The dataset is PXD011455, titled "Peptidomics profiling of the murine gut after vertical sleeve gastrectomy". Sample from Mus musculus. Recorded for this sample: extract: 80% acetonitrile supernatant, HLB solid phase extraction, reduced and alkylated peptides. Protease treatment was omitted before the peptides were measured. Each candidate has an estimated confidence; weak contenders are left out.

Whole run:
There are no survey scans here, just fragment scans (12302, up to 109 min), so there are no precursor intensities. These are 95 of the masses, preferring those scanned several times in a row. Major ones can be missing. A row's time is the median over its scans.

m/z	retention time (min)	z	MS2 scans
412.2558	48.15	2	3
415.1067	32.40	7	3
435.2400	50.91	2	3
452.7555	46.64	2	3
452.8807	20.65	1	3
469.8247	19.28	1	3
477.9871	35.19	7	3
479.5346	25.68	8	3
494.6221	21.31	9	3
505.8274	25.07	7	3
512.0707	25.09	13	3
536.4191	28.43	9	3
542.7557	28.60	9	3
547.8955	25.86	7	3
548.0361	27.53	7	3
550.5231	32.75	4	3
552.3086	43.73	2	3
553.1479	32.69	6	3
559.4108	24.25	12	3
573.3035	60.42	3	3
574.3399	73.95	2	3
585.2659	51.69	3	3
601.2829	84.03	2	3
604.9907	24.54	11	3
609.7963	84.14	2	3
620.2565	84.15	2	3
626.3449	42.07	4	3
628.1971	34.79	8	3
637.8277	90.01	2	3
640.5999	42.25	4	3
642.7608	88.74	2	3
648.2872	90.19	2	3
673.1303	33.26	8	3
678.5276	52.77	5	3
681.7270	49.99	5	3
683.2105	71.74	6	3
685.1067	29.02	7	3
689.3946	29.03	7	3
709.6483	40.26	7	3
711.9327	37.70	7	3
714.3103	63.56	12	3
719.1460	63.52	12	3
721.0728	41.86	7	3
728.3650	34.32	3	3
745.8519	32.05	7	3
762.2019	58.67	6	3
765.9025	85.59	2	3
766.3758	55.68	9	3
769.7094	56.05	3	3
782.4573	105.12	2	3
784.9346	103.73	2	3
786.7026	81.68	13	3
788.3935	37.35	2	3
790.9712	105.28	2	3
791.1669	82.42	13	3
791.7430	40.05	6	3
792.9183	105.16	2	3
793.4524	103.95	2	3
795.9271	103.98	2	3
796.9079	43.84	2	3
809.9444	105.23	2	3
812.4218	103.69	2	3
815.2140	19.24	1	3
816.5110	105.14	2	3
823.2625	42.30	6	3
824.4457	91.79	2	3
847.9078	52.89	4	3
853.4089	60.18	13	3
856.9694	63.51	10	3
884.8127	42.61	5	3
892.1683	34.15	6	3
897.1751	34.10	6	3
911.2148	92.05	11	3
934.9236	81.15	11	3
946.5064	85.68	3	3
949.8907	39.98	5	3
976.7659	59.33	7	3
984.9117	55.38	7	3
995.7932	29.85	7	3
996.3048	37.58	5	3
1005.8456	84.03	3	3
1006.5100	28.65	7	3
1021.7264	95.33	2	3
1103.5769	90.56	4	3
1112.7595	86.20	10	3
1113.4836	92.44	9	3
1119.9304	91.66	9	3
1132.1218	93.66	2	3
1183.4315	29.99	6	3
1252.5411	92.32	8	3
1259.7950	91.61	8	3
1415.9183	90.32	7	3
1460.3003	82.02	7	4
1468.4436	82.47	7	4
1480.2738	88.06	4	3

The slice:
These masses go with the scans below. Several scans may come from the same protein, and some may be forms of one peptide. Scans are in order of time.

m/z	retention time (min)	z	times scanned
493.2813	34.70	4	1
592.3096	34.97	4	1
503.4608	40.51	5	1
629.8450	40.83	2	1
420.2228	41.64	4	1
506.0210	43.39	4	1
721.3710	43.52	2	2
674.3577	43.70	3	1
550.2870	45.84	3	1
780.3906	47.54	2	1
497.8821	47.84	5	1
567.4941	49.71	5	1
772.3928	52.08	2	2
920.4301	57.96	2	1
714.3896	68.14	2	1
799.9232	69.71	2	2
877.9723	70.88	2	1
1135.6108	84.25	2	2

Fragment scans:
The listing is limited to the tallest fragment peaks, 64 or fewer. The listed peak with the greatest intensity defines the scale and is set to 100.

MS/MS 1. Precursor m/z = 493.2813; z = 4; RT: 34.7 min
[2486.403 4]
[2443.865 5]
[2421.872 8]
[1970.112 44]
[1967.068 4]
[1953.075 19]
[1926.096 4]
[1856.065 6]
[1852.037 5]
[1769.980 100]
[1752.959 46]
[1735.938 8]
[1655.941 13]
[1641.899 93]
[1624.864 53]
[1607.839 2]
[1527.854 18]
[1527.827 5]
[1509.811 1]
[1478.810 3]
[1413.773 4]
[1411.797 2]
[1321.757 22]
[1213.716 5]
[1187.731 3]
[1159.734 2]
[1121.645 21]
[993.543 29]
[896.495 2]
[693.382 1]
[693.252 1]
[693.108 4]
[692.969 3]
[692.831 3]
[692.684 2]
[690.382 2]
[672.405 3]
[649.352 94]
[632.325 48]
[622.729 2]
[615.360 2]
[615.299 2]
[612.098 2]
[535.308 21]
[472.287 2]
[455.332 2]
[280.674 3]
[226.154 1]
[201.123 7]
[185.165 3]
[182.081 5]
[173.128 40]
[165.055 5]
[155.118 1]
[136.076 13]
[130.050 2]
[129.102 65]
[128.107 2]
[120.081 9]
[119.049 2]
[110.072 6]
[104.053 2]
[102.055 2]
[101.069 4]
Shortlist: {"TVKPNANRIVLDFRRGN": 0.60}
Annotated peaks: 1769.980: y15, 649.352: y5, 1641.899: y14, 1624.864: y14-NH3, 632.325: y5-NH3, 1752.959: y15-NH3, 1970.112: prec, 173.128: a2, 1321.757: b12, 120.081: Imm-F, 201.123: b2, 1852.037: y16-NH3, 1413.773: y12-NH3, 226.154: int(KP)

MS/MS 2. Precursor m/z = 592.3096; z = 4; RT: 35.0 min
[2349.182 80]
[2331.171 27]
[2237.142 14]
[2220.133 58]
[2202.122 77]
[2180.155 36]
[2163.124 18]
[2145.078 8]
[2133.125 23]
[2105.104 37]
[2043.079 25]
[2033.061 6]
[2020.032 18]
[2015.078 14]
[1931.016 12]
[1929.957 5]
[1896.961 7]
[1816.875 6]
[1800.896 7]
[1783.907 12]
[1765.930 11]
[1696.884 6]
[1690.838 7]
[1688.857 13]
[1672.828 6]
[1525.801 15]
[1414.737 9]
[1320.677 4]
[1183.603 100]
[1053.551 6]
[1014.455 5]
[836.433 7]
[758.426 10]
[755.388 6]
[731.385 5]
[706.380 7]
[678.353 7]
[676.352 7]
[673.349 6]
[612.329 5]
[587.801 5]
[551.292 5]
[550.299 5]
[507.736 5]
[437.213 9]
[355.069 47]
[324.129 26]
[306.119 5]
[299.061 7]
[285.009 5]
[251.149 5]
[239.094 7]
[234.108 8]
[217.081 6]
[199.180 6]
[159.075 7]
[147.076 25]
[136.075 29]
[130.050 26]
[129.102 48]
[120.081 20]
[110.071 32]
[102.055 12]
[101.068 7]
Shortlist: {"DAHLLQYNHRMKNLREISQ": 0.99}
Annotated peaks: 1183.603: prec^2, 2202.122: b18-H2O, 2220.133: b18, 2105.104: a17, 2180.155: y17, 110.071: Imm-H, 136.075: Imm-Y, 130.050: y1-NH3, 324.129: b3, 147.076: y1, 2043.079: y16, 2133.125: b17, 2020.032: b16, 2163.124: y17-NH3, 1525.801: y12, 1688.857: y13, 102.055: Imm-E, 437.213: b4, 234.108: y2, 159.075: a2, 706.380: y11^2, 678.353: b6, 836.433: y13-NH3^2, 217.081: y2-NH3, 550.299: b5, 306.119: b3-H2O, 251.149: int(HL), 551.292: y9-NH3^2, 587.801: prec-H2O^4

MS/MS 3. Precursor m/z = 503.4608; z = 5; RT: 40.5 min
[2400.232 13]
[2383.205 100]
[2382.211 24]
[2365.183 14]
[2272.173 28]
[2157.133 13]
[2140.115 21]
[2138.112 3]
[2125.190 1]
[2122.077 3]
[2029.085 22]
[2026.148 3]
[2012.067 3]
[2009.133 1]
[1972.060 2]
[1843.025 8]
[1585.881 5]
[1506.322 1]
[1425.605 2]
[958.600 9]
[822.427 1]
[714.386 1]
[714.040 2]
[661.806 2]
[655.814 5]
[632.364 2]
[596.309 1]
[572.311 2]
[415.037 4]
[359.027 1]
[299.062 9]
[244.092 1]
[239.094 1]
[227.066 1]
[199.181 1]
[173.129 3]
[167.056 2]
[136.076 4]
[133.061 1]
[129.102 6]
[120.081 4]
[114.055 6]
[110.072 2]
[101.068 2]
Shortlist: {"[Acetyl]-AQDQGEKENPMRELRIRKLC[Carbamidomethyl]": 0.90}
Annotated peaks: 2383.205: y19-NH3, 2272.173: y18, 2382.211: y19-H2O, 2029.085: y16, 2140.115: y17-NH3, 2157.133: y17, 2400.232: y19, 958.600: y7, 1843.025: y14, 114.055: b1, 1585.881: y12, 2012.067: y16-NH3, 1972.060: y15, 572.311: y13^3, 244.092: int(QD)

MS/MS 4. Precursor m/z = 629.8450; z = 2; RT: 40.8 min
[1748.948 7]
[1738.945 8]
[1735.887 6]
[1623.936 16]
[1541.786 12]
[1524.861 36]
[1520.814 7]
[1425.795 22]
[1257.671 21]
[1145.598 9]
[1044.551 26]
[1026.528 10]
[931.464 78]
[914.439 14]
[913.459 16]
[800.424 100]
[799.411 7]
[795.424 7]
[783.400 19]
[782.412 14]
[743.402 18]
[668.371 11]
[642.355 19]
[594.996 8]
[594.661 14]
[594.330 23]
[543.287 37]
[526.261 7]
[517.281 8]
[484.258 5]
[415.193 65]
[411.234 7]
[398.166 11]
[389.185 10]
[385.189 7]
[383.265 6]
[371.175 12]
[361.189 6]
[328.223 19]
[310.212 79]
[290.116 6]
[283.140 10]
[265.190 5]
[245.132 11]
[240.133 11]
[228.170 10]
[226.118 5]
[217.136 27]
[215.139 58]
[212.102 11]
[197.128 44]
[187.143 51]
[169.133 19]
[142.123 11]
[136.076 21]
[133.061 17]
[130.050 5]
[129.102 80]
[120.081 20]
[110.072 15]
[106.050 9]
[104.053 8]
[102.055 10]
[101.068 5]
Shortlist: {"ITIMGTVKPNAN": 0.99}
Annotated peaks: 800.424: y8, 310.212: b3-H2O, 931.464: y9, 415.193: y4, 215.139: b2, 187.143: a2, 197.128: b2-H2O, 543.287: y5, 217.136: int(IM-CO), 1044.551: y10, 328.223: b3, 642.355: y6, 783.400: y8-NH3, 743.402: y7, 133.061: y1, 913.459: y9-H2O, 914.439: y9-NH3, 782.412: y8-H2O, 245.132: int(IM), 398.166: y4-NH3, 212.102: int(PN), 283.140: int(PNA), 389.185: int(MGTV), 228.170: int(VK), 1145.598: y11, 104.053: Imm-M, 411.234: int(KPNA), 526.261: y5-NH3, 290.116: int(MGT)

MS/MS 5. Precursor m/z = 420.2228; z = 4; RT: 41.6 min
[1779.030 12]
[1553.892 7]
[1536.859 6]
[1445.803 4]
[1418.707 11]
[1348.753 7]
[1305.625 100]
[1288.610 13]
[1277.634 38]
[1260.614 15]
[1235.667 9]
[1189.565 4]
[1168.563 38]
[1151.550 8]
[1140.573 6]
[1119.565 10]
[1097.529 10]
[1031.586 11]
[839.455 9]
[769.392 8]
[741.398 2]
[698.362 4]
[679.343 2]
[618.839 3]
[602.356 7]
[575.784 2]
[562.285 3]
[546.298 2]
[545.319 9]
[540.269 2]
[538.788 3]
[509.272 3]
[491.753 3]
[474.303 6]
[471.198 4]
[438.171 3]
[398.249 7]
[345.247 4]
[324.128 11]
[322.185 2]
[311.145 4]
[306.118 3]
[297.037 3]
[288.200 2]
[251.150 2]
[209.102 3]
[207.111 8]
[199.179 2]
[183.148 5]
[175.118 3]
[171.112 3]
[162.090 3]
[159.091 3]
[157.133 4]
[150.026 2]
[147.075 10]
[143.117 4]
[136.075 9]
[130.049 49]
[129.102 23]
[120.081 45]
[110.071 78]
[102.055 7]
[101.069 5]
Shortlist: {"ADHFKVAVNDAHLLQ": 0.99}
Annotated peaks: 1305.625: b12, 110.071: Imm-H, 130.049: y1-NH3, 120.081: Imm-F, 1277.634: a12, 1168.563: b11, 1288.610: b12-NH3, 324.128: b3, 1418.707: b13, 1097.529: b10, 147.075: y1, 769.392: b7, 1151.550: b11-NH3, 1140.573: a11, 101.069: Imm-Q, 471.198: b4, 143.117: int(VA-CO), 698.362: b6, 306.118: b3-H2O, 491.753: b9^2, 171.112: int(VA), 209.102: int(AH), 438.171: int(NDAH), 251.150: int(HL), 540.269: b10-H2O^2, 741.398: a7, 679.343: y6-NH3, 322.185: int(AHL), 575.784: b11-H2O^2

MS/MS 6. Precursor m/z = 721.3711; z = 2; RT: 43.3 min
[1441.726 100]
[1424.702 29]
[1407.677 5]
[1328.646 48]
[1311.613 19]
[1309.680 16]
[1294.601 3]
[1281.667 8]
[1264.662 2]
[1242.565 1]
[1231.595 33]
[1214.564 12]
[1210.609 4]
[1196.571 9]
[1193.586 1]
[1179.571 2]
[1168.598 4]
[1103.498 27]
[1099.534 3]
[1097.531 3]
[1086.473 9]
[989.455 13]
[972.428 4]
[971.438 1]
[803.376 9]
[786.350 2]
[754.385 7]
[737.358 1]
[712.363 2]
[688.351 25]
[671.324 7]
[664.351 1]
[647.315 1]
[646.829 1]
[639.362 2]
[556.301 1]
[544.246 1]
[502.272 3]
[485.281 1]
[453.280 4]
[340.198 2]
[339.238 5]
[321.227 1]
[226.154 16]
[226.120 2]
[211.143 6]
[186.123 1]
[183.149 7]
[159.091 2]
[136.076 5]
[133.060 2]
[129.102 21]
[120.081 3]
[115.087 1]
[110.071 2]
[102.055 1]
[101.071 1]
Shortlist: {"LPKNWDWRNVN": 0.90}
Annotated peaks: 1441.726: prec, 1328.646: y10, 1231.595: y9, 1103.498: y8, 688.351: y5, 1311.613: y10-NH3, 1309.680: b10, 226.154: int(PK), 989.455: y7, 1214.564: y9-NH3, 803.376: y6, 1086.473: y8-NH3, 183.149: a2, 671.324: y5-NH3, 754.385: b6, 211.143: b2, 339.238: b3, 1210.609: b9, 453.280: b4, 972.428: y7-NH3, 502.272: y4, 786.350: y6-NH3, 340.198: int(PKN), 159.091: Imm-W, 639.362: b5, 133.060: y1, 712.363: prec-H2O^2, 737.358: b6-NH3, 321.227: b3-H2O, 544.246: int(KNWD), 556.301: int(WRNV), 1193.586: b9-NH3, 646.829: b10-NH3^2, 971.438: y7-H2O

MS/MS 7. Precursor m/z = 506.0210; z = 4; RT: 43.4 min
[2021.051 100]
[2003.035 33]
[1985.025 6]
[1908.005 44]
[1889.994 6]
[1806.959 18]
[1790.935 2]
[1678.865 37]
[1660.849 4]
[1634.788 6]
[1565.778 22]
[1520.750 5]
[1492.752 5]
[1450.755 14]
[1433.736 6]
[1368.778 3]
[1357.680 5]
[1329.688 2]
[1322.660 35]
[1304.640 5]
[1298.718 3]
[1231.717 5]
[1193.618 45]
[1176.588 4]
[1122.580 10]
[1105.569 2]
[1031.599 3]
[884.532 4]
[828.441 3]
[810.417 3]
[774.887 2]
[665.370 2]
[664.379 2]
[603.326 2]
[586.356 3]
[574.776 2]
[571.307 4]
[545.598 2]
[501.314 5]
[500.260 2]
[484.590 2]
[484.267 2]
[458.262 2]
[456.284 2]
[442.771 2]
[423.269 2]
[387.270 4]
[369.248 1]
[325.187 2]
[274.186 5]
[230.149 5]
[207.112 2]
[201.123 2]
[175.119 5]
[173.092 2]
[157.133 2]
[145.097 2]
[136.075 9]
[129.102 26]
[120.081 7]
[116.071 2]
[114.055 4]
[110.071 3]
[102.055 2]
Shortlist: {"[Acetyl]-ATKIDKEAC[Carbamidomethyl]RAAYNLVR": 0.99}
Annotated peaks: 2021.051: prec, 1193.618: y10, 1908.005: y16, 1678.865: y14, 1322.660: y11, 1565.778: y13, 1806.959: y15, 1450.755: y12, 1122.580: y9, 136.075: Imm-Y, 1634.788: b14, 1889.994: y16-H2O, 1433.736: y12-NH3, 1357.680: b12, 175.119: y1, 230.149: int(TK), 501.314: y4, 1492.752: a13, 1520.750: b13, 1304.640: y11-H2O, 274.186: y2, 114.055: b1, 387.270: y3, 1176.588: y10-NH3, 1660.849: y14-H2O, 571.307: b5, 828.441: b7, 325.187: b3-H2O, 664.379: y5, 774.887: y13-NH3^2, 102.055: Imm-E, 1329.688: a12, 456.284: b4, 458.262: int(TKID), 545.598: b14^3

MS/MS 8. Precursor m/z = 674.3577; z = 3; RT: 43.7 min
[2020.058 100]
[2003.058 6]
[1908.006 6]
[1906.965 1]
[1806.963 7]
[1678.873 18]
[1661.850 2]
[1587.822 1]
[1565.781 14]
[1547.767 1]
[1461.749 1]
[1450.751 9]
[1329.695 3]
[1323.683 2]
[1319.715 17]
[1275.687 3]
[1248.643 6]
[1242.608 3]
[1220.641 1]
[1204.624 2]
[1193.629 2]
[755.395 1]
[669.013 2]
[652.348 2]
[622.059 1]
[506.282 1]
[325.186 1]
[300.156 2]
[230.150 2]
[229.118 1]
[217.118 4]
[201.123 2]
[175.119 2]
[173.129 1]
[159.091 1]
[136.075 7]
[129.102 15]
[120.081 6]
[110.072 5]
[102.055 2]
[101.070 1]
The same neutral mass as scan 7, at another charge and at about the same time. Recurring here: that scan's y1, y10, y12, y13, y14, y15 and y16.
Shortlist: {"[Acetyl]-ATKIDKEAC[Carbamidomethyl]RAAYNLVR": 0.90}
Annotated peaks: 1678.873: y14, 1565.781: y13, 1450.751: y12, 1806.963: y15, 136.075: Imm-Y, 1908.006: y16, 1193.629: y10, 102.055: Imm-E, 1661.850: y14-NH3, 175.119: y1, 1547.767: y13-H2O, 325.186: b3-H2O

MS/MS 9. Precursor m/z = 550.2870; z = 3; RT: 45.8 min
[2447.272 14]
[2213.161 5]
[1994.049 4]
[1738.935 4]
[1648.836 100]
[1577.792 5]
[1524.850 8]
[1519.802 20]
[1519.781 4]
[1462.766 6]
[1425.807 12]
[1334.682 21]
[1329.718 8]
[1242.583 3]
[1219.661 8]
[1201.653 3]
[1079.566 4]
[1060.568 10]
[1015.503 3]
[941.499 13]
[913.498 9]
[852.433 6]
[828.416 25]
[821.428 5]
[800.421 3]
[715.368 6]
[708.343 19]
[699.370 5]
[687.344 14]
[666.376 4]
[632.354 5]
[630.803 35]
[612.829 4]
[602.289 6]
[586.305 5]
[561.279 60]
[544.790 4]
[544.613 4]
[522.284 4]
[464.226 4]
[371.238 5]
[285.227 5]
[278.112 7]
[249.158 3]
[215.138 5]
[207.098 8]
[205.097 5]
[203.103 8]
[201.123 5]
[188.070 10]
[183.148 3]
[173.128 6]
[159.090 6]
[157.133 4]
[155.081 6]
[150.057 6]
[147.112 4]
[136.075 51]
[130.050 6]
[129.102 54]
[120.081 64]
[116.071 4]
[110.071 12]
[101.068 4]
Shortlist: {"[Acetyl]-SGKDRIEIFPSRMA": 0.99}
Annotated peaks: 1648.836: prec, 120.081: Imm-F, 561.279: y5, 828.416: b7, 1334.682: y11, 1519.802: y13, 708.343: y6, 941.499: b8, 1219.661: y10, 1462.766: y12, 130.050: b1, 699.370: b6, 821.428: y7, 464.226: y4, 544.790: b9^2, 544.613: prec-NH3^3, 800.421: a7, 1201.653: y10-H2O

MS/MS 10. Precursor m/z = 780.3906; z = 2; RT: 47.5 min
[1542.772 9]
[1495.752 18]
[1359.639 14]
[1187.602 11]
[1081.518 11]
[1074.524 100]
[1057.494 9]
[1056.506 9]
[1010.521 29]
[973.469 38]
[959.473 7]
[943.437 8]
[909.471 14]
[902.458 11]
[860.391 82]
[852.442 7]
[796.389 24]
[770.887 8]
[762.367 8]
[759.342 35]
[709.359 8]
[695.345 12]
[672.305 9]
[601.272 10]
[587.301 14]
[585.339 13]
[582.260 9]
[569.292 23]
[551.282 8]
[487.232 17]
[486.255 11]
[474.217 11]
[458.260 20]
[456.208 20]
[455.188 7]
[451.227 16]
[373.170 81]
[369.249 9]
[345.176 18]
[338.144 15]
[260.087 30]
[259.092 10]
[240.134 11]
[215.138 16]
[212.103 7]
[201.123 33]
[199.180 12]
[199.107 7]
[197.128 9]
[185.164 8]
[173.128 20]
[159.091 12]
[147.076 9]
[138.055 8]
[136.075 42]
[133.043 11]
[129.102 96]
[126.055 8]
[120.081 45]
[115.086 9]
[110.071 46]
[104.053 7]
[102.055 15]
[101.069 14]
Shortlist: {"ISGDITLTSANHAM[Oxidation]I": 0.98}
Annotated peaks: 1074.524: y10, 860.391: y8, 373.170: b4, 110.071: Imm-H, 973.469: y9, 759.342: y7, 201.123: b2, 260.087: int(SGD), 1010.521: y10-CH4SO, 796.389: y8-CH4SO, 569.292: b6-H2O, 458.260: a5, 173.128: a2, 345.176: a4, 487.232: y4, 215.138: y2-CH4SO, 587.301: b6, 909.471: y9-CH4SO, 1359.639: y13, 695.345: y7-CH4SO, 486.255: b5, 1187.602: y11, 240.134: b3-H2O, 601.272: y5, 672.305: y6, 1057.494: y10-NH3, 1056.506: b11-NH3, 104.053: Imm-M

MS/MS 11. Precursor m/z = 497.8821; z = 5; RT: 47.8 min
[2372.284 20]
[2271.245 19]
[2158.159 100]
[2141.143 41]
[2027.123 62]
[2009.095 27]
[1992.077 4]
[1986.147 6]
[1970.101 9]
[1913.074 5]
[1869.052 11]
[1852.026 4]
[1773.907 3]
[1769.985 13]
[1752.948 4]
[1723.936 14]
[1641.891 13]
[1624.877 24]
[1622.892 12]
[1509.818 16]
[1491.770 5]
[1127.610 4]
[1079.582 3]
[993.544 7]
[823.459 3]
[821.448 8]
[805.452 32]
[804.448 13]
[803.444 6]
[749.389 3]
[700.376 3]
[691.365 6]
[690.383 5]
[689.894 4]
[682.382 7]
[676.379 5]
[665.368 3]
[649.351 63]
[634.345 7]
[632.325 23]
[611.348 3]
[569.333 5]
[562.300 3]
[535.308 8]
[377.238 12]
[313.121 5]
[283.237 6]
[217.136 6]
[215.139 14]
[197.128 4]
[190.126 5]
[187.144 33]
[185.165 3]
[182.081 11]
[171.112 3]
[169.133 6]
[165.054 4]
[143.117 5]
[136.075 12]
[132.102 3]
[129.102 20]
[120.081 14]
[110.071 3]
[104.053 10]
Against scan 4, the neutral mass is about 1226.70 Da heavier. Shared peaks include that scan's b2. Moved by the same mass: scan 4's y4 to 1641.891 (y14 here), y5 to 1769.985 (y15 here), y6 to 1869.052 (y16 here), y7 to 1970.101 (y17 here), y8 to 2027.123 (y18 here).
Shortlist: {"ITIMGTVKPNANRIVLDFRRGN": 0.90}
Annotated peaks: 2158.159: y19, 649.351: y5, 2027.123: y18, 2141.143: y19-NH3, 187.144: a2, 2009.095: y18-H2O, 1624.877: y14-NH3, 632.325: y5-NH3, 2372.284: y21, 2271.245: y20, 120.081: Imm-F, 215.139: b2, 1641.891: y14, 1769.985: y15, 1869.052: y16, 104.053: Imm-M, 1970.101: y17, 821.448: y14^2, 676.379: y18^3, 1752.948: y15-NH3, 1852.026: y16-NH3, 1127.610: y20-NH3^2, 197.128: b2-H2O, 1079.582: y19^2

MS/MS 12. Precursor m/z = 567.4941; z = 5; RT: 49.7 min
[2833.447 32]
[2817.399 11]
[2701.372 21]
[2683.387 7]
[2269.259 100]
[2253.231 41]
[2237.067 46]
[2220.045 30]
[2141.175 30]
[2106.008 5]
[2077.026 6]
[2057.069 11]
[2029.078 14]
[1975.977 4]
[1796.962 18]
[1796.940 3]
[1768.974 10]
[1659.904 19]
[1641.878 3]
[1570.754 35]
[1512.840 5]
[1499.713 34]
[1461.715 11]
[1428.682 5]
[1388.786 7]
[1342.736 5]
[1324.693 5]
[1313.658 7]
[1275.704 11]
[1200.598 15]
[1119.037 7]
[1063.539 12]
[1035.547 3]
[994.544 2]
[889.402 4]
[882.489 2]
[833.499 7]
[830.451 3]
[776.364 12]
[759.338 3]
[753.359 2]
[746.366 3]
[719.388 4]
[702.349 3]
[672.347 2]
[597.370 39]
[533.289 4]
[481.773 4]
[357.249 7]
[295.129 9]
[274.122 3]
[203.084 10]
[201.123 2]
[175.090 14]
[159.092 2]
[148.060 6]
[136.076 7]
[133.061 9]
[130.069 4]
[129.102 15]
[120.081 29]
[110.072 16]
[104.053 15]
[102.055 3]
Shortlist: {"RIVLDFRRGNDVAFHFNPRFNEN": 0.90}
Annotated peaks: 2237.067: y18, 597.370: b5, 2833.447: prec, 2220.045: y18-NH3, 120.081: Imm-F, 2701.372: b22, 1659.904: b14, 1796.962: b15, 110.072: Imm-H, 776.364: y6, 1768.974: a15, 133.061: y1, 1119.037: y18^2, 2683.387: b22-H2O, 1342.736: b11, 1512.840: b13, 889.402: y15^2, 102.055: Imm-E, 746.366: y12^2, 830.451: b14^2, 759.338: y6-NH3, 1641.878: b14-H2O
Likely also present: MAADGDFKIKC[Carbamidomethyl]VAFE [z=3] - 148.060: y1, 203.084: b2, 274.122: b3, 295.129: y2, 753.359: y6, 1313.658: y11, 1428.682: y12, 1499.713: y13, 1570.754: y14

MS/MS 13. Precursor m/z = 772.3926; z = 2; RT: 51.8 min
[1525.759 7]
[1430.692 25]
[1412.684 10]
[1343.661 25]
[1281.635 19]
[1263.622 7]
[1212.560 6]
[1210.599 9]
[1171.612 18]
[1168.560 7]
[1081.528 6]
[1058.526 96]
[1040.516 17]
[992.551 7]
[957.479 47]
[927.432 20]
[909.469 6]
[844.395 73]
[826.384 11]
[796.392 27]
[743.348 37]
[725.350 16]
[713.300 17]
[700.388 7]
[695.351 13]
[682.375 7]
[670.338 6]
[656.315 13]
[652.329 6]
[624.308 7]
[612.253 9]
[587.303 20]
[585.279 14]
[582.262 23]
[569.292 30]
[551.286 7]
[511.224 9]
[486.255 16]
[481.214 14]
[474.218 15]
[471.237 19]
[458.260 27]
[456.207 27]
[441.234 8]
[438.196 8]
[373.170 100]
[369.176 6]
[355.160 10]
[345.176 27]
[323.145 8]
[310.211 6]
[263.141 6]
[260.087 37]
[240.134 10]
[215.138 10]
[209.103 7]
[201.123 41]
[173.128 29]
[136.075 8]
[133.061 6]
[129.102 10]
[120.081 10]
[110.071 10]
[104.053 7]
Relative to scan 10, the neutral mass is about 16.00 Da lighter. The peaks in common include scan 10's b2, b4, b5 and b6. Moved by the same mass: scan 10's y4 to 471.237, y5 to 585.279, y6 to 656.315, y7 to 743.348, y8 to 844.395.
Shortlist: {"ISGDITLTSANHAMI": 0.99}
Annotated peaks: 373.170: b4, 1058.526: y10, 844.395: y8, 957.479: y9, 201.123: b2, 260.087: int(SGD), 743.348: y7, 569.292: b6-H2O, 173.128: a2, 458.260: a5, 345.176: a4, 1430.692: y14, 1343.661: y13, 587.303: b6, 1281.635: b13, 471.237: y4, 1171.612: y11, 1040.516: y10-H2O, 486.255: b5, 585.279: y5, 656.315: y6, 826.384: y8-H2O, 110.071: Imm-H, 240.134: b3-H2O, 215.138: int(IT), 355.160: b4-H2O, 1412.684: b14, 1210.599: b12, 323.145: int(ANH), 1263.622: b13-H2O, 209.103: int(HA), 700.388: b7, 682.375: b7-H2O, 104.053: Imm-M, 263.141: y2

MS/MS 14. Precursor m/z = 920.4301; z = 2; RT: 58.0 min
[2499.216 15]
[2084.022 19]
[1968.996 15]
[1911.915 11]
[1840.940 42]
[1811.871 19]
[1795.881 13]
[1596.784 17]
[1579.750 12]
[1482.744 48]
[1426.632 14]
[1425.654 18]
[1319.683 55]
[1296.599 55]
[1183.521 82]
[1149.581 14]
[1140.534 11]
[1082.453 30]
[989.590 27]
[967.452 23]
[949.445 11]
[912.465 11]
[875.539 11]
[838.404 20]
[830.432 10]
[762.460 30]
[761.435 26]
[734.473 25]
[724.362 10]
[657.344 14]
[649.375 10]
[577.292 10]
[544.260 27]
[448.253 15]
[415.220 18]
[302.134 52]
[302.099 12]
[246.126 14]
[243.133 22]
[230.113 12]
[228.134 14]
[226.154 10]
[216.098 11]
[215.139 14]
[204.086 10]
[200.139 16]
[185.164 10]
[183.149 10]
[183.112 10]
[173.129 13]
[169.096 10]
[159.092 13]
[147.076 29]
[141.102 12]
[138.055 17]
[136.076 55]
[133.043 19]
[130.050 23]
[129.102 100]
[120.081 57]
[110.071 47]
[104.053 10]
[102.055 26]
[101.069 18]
Shortlist: {"SDVLELTDENFESRVS": 0.99}
Annotated peaks: 1183.521: y10, 120.081: Imm-F, 1296.599: y11, 302.134: b3, 544.260: b5, 102.055: Imm-E, 967.452: y8, 838.404: y7, 1425.654: y12, 415.220: b4, 448.253: y4, 657.344: b6, 949.445: y8-H2O, 577.292: y5, 724.362: y6

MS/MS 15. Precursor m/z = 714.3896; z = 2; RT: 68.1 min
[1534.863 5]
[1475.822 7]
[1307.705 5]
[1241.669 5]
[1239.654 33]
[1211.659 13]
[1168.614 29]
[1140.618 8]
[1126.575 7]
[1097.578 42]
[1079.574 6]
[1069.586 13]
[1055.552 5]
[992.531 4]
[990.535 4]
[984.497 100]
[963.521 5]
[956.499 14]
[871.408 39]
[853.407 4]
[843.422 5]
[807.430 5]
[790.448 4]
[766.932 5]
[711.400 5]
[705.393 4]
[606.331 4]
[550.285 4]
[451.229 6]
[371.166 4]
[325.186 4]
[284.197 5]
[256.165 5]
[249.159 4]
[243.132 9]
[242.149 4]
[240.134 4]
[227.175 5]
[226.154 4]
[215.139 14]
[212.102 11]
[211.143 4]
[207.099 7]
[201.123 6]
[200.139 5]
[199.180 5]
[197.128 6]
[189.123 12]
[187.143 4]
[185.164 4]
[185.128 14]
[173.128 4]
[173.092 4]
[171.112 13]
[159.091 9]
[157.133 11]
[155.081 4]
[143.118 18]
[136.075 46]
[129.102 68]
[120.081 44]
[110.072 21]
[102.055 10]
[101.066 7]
Shortlist: {"MRYVASYLLAALG": 0.99}
Annotated peaks: 984.497: b8, 136.075: Imm-Y, 1097.578: b9, 871.408: b7, 1239.654: b11, 1168.614: b10, 956.499: a8, 185.128: int(LA), 171.112: y2-H2O, 1211.659: a11, 1069.586: a9, 189.123: y2, 157.133: int(LA-CO), 1140.618: y11, 1079.574: b9-H2O, 199.180: int(LL-CO), 256.165: int(LAA), 227.175: int(LL), 843.422: a7, 853.407: b7-H2O, 550.285: b4, 242.149: y3-H2O

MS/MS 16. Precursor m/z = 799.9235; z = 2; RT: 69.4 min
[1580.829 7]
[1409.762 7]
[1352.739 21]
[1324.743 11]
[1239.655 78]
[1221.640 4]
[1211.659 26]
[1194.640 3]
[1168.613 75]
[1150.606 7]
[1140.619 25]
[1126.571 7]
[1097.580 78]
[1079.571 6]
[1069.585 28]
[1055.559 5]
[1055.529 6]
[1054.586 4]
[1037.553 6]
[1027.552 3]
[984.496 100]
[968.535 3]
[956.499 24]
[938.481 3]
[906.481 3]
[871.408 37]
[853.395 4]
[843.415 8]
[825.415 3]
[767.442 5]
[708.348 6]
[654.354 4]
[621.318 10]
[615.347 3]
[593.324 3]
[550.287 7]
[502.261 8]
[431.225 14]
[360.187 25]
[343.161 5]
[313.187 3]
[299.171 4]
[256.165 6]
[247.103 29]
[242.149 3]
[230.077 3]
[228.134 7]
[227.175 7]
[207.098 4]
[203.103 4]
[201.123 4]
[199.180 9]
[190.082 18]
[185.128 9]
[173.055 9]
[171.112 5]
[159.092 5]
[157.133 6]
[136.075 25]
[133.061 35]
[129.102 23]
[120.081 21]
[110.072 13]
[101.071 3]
Relative to scan 15, the neutral mass is about 171.07 Da heavier. Shared peaks include that scan's b7, b8, b9, b10 and b11. Shifted by that mass: that scan's y2 to 360.187 (y4 here).
Shortlist: {"MRYVASYLLAALGGN": 0.99}
Annotated peaks: 984.496: b8, 1097.580: b9, 1239.655: b11, 1168.613: b10, 871.408: b7, 133.061: y1, 247.103: y3, 1069.585: a9, 1211.659: a11, 1140.619: a10, 360.187: y4, 136.075: Imm-Y, 956.499: a8, 1352.739: b12, 190.082: y2, 431.225: y5, 1324.743: a12, 621.318: b5, 173.055: y2-NH3, 185.128: int(LA), 199.180: int(LL-CO), 843.415: a7, 502.261: y6, 1150.606: b10-H2O, 227.175: int(LL), 228.134: int(LGG), 1409.762: b13, 256.165: int(LAA), 157.133: int(LA-CO), 1079.571: b9-H2O, 708.348: b6, 343.161: y4-NH3, 171.112: int(VA), 1221.640: b11-H2O, 299.171: int(ALGG), 853.395: b7-H2O, 242.149: int(ALG), 615.347: y7, 230.077: y3-NH3, 593.324: a5, 313.187: int(AALG)

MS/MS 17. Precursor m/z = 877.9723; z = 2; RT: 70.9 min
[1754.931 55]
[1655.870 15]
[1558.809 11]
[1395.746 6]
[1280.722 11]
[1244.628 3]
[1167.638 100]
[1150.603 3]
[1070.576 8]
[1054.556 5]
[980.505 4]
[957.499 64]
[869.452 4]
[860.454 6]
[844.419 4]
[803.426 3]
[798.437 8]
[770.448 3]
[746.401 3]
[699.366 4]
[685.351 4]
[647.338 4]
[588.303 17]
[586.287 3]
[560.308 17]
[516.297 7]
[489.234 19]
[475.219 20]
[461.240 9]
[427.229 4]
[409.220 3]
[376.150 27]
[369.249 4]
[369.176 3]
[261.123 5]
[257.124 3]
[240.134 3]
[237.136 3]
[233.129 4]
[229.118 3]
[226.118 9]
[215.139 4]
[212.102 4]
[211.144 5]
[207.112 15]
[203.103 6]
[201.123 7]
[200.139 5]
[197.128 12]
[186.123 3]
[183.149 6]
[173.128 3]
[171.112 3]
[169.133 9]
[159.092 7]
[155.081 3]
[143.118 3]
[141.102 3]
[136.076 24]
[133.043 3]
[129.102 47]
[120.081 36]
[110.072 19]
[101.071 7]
Shortlist: {"VPYDLPLPGGVMPRML": 0.99}
Annotated peaks: 1167.638: y11, 957.499: y9, 1754.931: prec, 376.150: int(PYD), 136.076: Imm-Y, 475.219: b4, 489.234: int(PYDL), 560.308: a5, 588.303: b5, 1655.870: y15, 197.128: b2, 1280.722: y12, 1558.809: y14, 169.133: a2, 1070.576: y10, 798.437: b7, 201.123: int(DL-CO), 516.297: y4, 1395.746: y13, 860.454: y8, 183.149: int(LP-CO), 211.144: int(LP), 261.123: int(PY), 212.102: int(PGG), 647.338: y5, 233.129: int(PY-CO), 685.351: b6, 699.366: int(PYDLPL), 869.452: prec-NH3^2, 229.118: int(DL), 803.426: y7, 1150.603: y11-NH3, 586.287: int(PYDLP), 770.448: a7, 155.081: int(PG), 746.401: y6

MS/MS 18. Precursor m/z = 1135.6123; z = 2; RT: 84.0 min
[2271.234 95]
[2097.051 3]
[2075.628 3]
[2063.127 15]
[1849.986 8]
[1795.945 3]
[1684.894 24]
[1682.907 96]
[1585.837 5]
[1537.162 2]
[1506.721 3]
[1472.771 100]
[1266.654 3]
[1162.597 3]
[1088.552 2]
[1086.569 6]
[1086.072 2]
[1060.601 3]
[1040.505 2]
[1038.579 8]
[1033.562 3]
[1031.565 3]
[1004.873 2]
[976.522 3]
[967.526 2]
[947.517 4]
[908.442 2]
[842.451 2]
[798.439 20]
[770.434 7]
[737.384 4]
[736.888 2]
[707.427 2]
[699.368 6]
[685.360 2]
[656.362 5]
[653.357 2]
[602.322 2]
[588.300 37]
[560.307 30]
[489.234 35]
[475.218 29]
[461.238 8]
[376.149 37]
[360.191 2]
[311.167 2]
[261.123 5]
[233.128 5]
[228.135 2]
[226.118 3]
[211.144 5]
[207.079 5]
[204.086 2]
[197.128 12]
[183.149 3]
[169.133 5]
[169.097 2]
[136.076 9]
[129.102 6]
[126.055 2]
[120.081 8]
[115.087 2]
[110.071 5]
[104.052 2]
Compared with scan 17, the neutral mass is about 515.28 Da heavier. Shared peaks include scan 17's b2, b4, b5, b6 and b7. Moved by the same mass: that scan's y4 to 1031.565 (y9 here), y5 to 1162.597 (y10 here), y9 to 1472.771 (y14 here), y10 to 1585.837 (y15 here), y11 to 1682.907 (y16 here).
Shortlist: {"VPYDLPLPGGVMPRMLITIMG": 0.99}
Annotated peaks: 1472.771: y14, 1682.907: y16, 588.300: b5, 376.149: int(PYD), 489.234: int(PYDL), 560.307: a5, 475.218: b4, 798.439: b7, 197.128: b2, 136.076: Imm-Y, 1849.986: b17, 699.368: int(PYDLPL), 233.128: int(PY-CO), 1585.837: y15, 169.133: a2, 261.123: int(PY), 207.079: y2, 211.144: int(LP), 1031.565: y9, 1162.597: y10, 183.149: int(LP-CO), 967.526: b18-NH3^2, 1086.072: y20^2, 360.191: b3, 104.052: Imm-M, 736.888: y14^2, 685.360: b6

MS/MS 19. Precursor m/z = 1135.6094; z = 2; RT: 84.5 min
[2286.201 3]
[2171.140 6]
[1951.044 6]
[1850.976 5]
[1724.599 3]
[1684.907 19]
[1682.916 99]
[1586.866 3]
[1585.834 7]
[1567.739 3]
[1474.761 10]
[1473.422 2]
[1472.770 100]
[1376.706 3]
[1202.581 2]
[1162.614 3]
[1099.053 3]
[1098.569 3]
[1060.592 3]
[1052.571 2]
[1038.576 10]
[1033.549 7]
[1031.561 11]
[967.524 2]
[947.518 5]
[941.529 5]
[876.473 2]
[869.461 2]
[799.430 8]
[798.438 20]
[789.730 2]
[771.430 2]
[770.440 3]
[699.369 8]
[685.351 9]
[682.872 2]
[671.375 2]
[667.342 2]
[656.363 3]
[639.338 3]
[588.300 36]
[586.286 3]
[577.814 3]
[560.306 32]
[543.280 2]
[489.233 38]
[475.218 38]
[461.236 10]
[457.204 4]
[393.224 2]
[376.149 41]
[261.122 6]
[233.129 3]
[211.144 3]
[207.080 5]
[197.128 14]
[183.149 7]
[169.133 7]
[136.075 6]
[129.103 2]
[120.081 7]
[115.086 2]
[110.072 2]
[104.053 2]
Same precursor as scan 18. Recurring here: scan 18's b5, b6, b7, y2, y9, y10, y14 and y16.
Shortlist: {"VPYDLPLPGGVMPRMLITIMG": 0.99}
Annotated peaks: 1472.770: y14, 1682.916: y16, 376.149: int(PYD), 475.218: b4, 489.233: int(PYDL), 588.300: b5, 560.306: a5, 798.438: b7, 197.128: b2, 1031.561: y9, 685.351: b6, 699.369: int(PYDLPL), 183.149: int(LP-CO), 169.133: a2, 1951.044: b18, 136.075: Imm-Y, 261.122: int(PY), 2171.140: y20, 207.080: y2, 457.204: b4-H2O, 770.440: a7, 1162.614: y10, 211.144: int(LP), 233.129: int(PY-CO), 586.286: int(PYDLP), 104.053: Imm-M, 967.524: b18-NH3^2, 667.342: b6-H2O

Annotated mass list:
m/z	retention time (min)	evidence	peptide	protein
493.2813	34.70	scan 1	TVKPNANRIVLDFRRGN (uncertain)	Lgals3, if the peptide is right
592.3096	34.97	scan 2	DAHLLQYNHRMKNLREISQ	Lgals3
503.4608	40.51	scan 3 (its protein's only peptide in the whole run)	[Acetyl]-AQDQGEKENPMRELRIRKLC[Carbamidomethyl]	Rpl11 (rests on one peptide)
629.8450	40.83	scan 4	ITIMGTVKPNAN	Lgals3
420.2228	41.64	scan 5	ADHFKVAVNDAHLLQ	Lgals3
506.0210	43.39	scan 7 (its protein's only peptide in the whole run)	[Acetyl]-ATKIDKEAC[Carbamidomethyl]RAAYNLVR	Cotl1 (rests on one peptide)
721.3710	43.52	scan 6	LPKNWDWRNVN	Ctsz
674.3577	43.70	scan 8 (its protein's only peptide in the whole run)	[Acetyl]-ATKIDKEAC[Carbamidomethyl]RAAYNLVR	Cotl1 (rests on one peptide)
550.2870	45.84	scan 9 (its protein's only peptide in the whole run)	[Acetyl]-SGKDRIEIFPSRMA	Atp6v1d (rests on one peptide)
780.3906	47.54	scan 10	ISGDITLTSANHAM[Oxidation]I	Lgals3
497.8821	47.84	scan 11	ITIMGTVKPNANRIVLDFRRGN	Lgals3
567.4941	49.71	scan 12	RIVLDFRRGNDVAFHFNPRFNEN	Lgals3
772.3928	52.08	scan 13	ISGDITLTSANHAMI	Lgals3
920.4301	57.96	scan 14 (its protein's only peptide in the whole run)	SDVLELTDENFESRVS	Pdia3 (rests on one peptide)
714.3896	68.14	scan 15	MRYVASYLLAALG	Rplp2
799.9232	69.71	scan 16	MRYVASYLLAALGGN	Rplp2
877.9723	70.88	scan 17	VPYDLPLPGGVMPRML	Lgals3
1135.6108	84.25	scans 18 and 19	VPYDLPLPGGVMPRMLITIMG	Lgals3

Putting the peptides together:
- Scans 2, 4, 5, 10, 11, 12, 13, 17, 18 and 19: 8 peptides of Galectin-3 (Lgals3, P16110). These scans cover residues 130-180, 220-247 and 250-264 of its 264 residues. Scan 1 may belong here too.
- Scans 15 and 16: 2 peptides of Large ribosomal subunit protein P2 (Rplp2, P99027). These scans cover residues 1-15 of its 115 residues.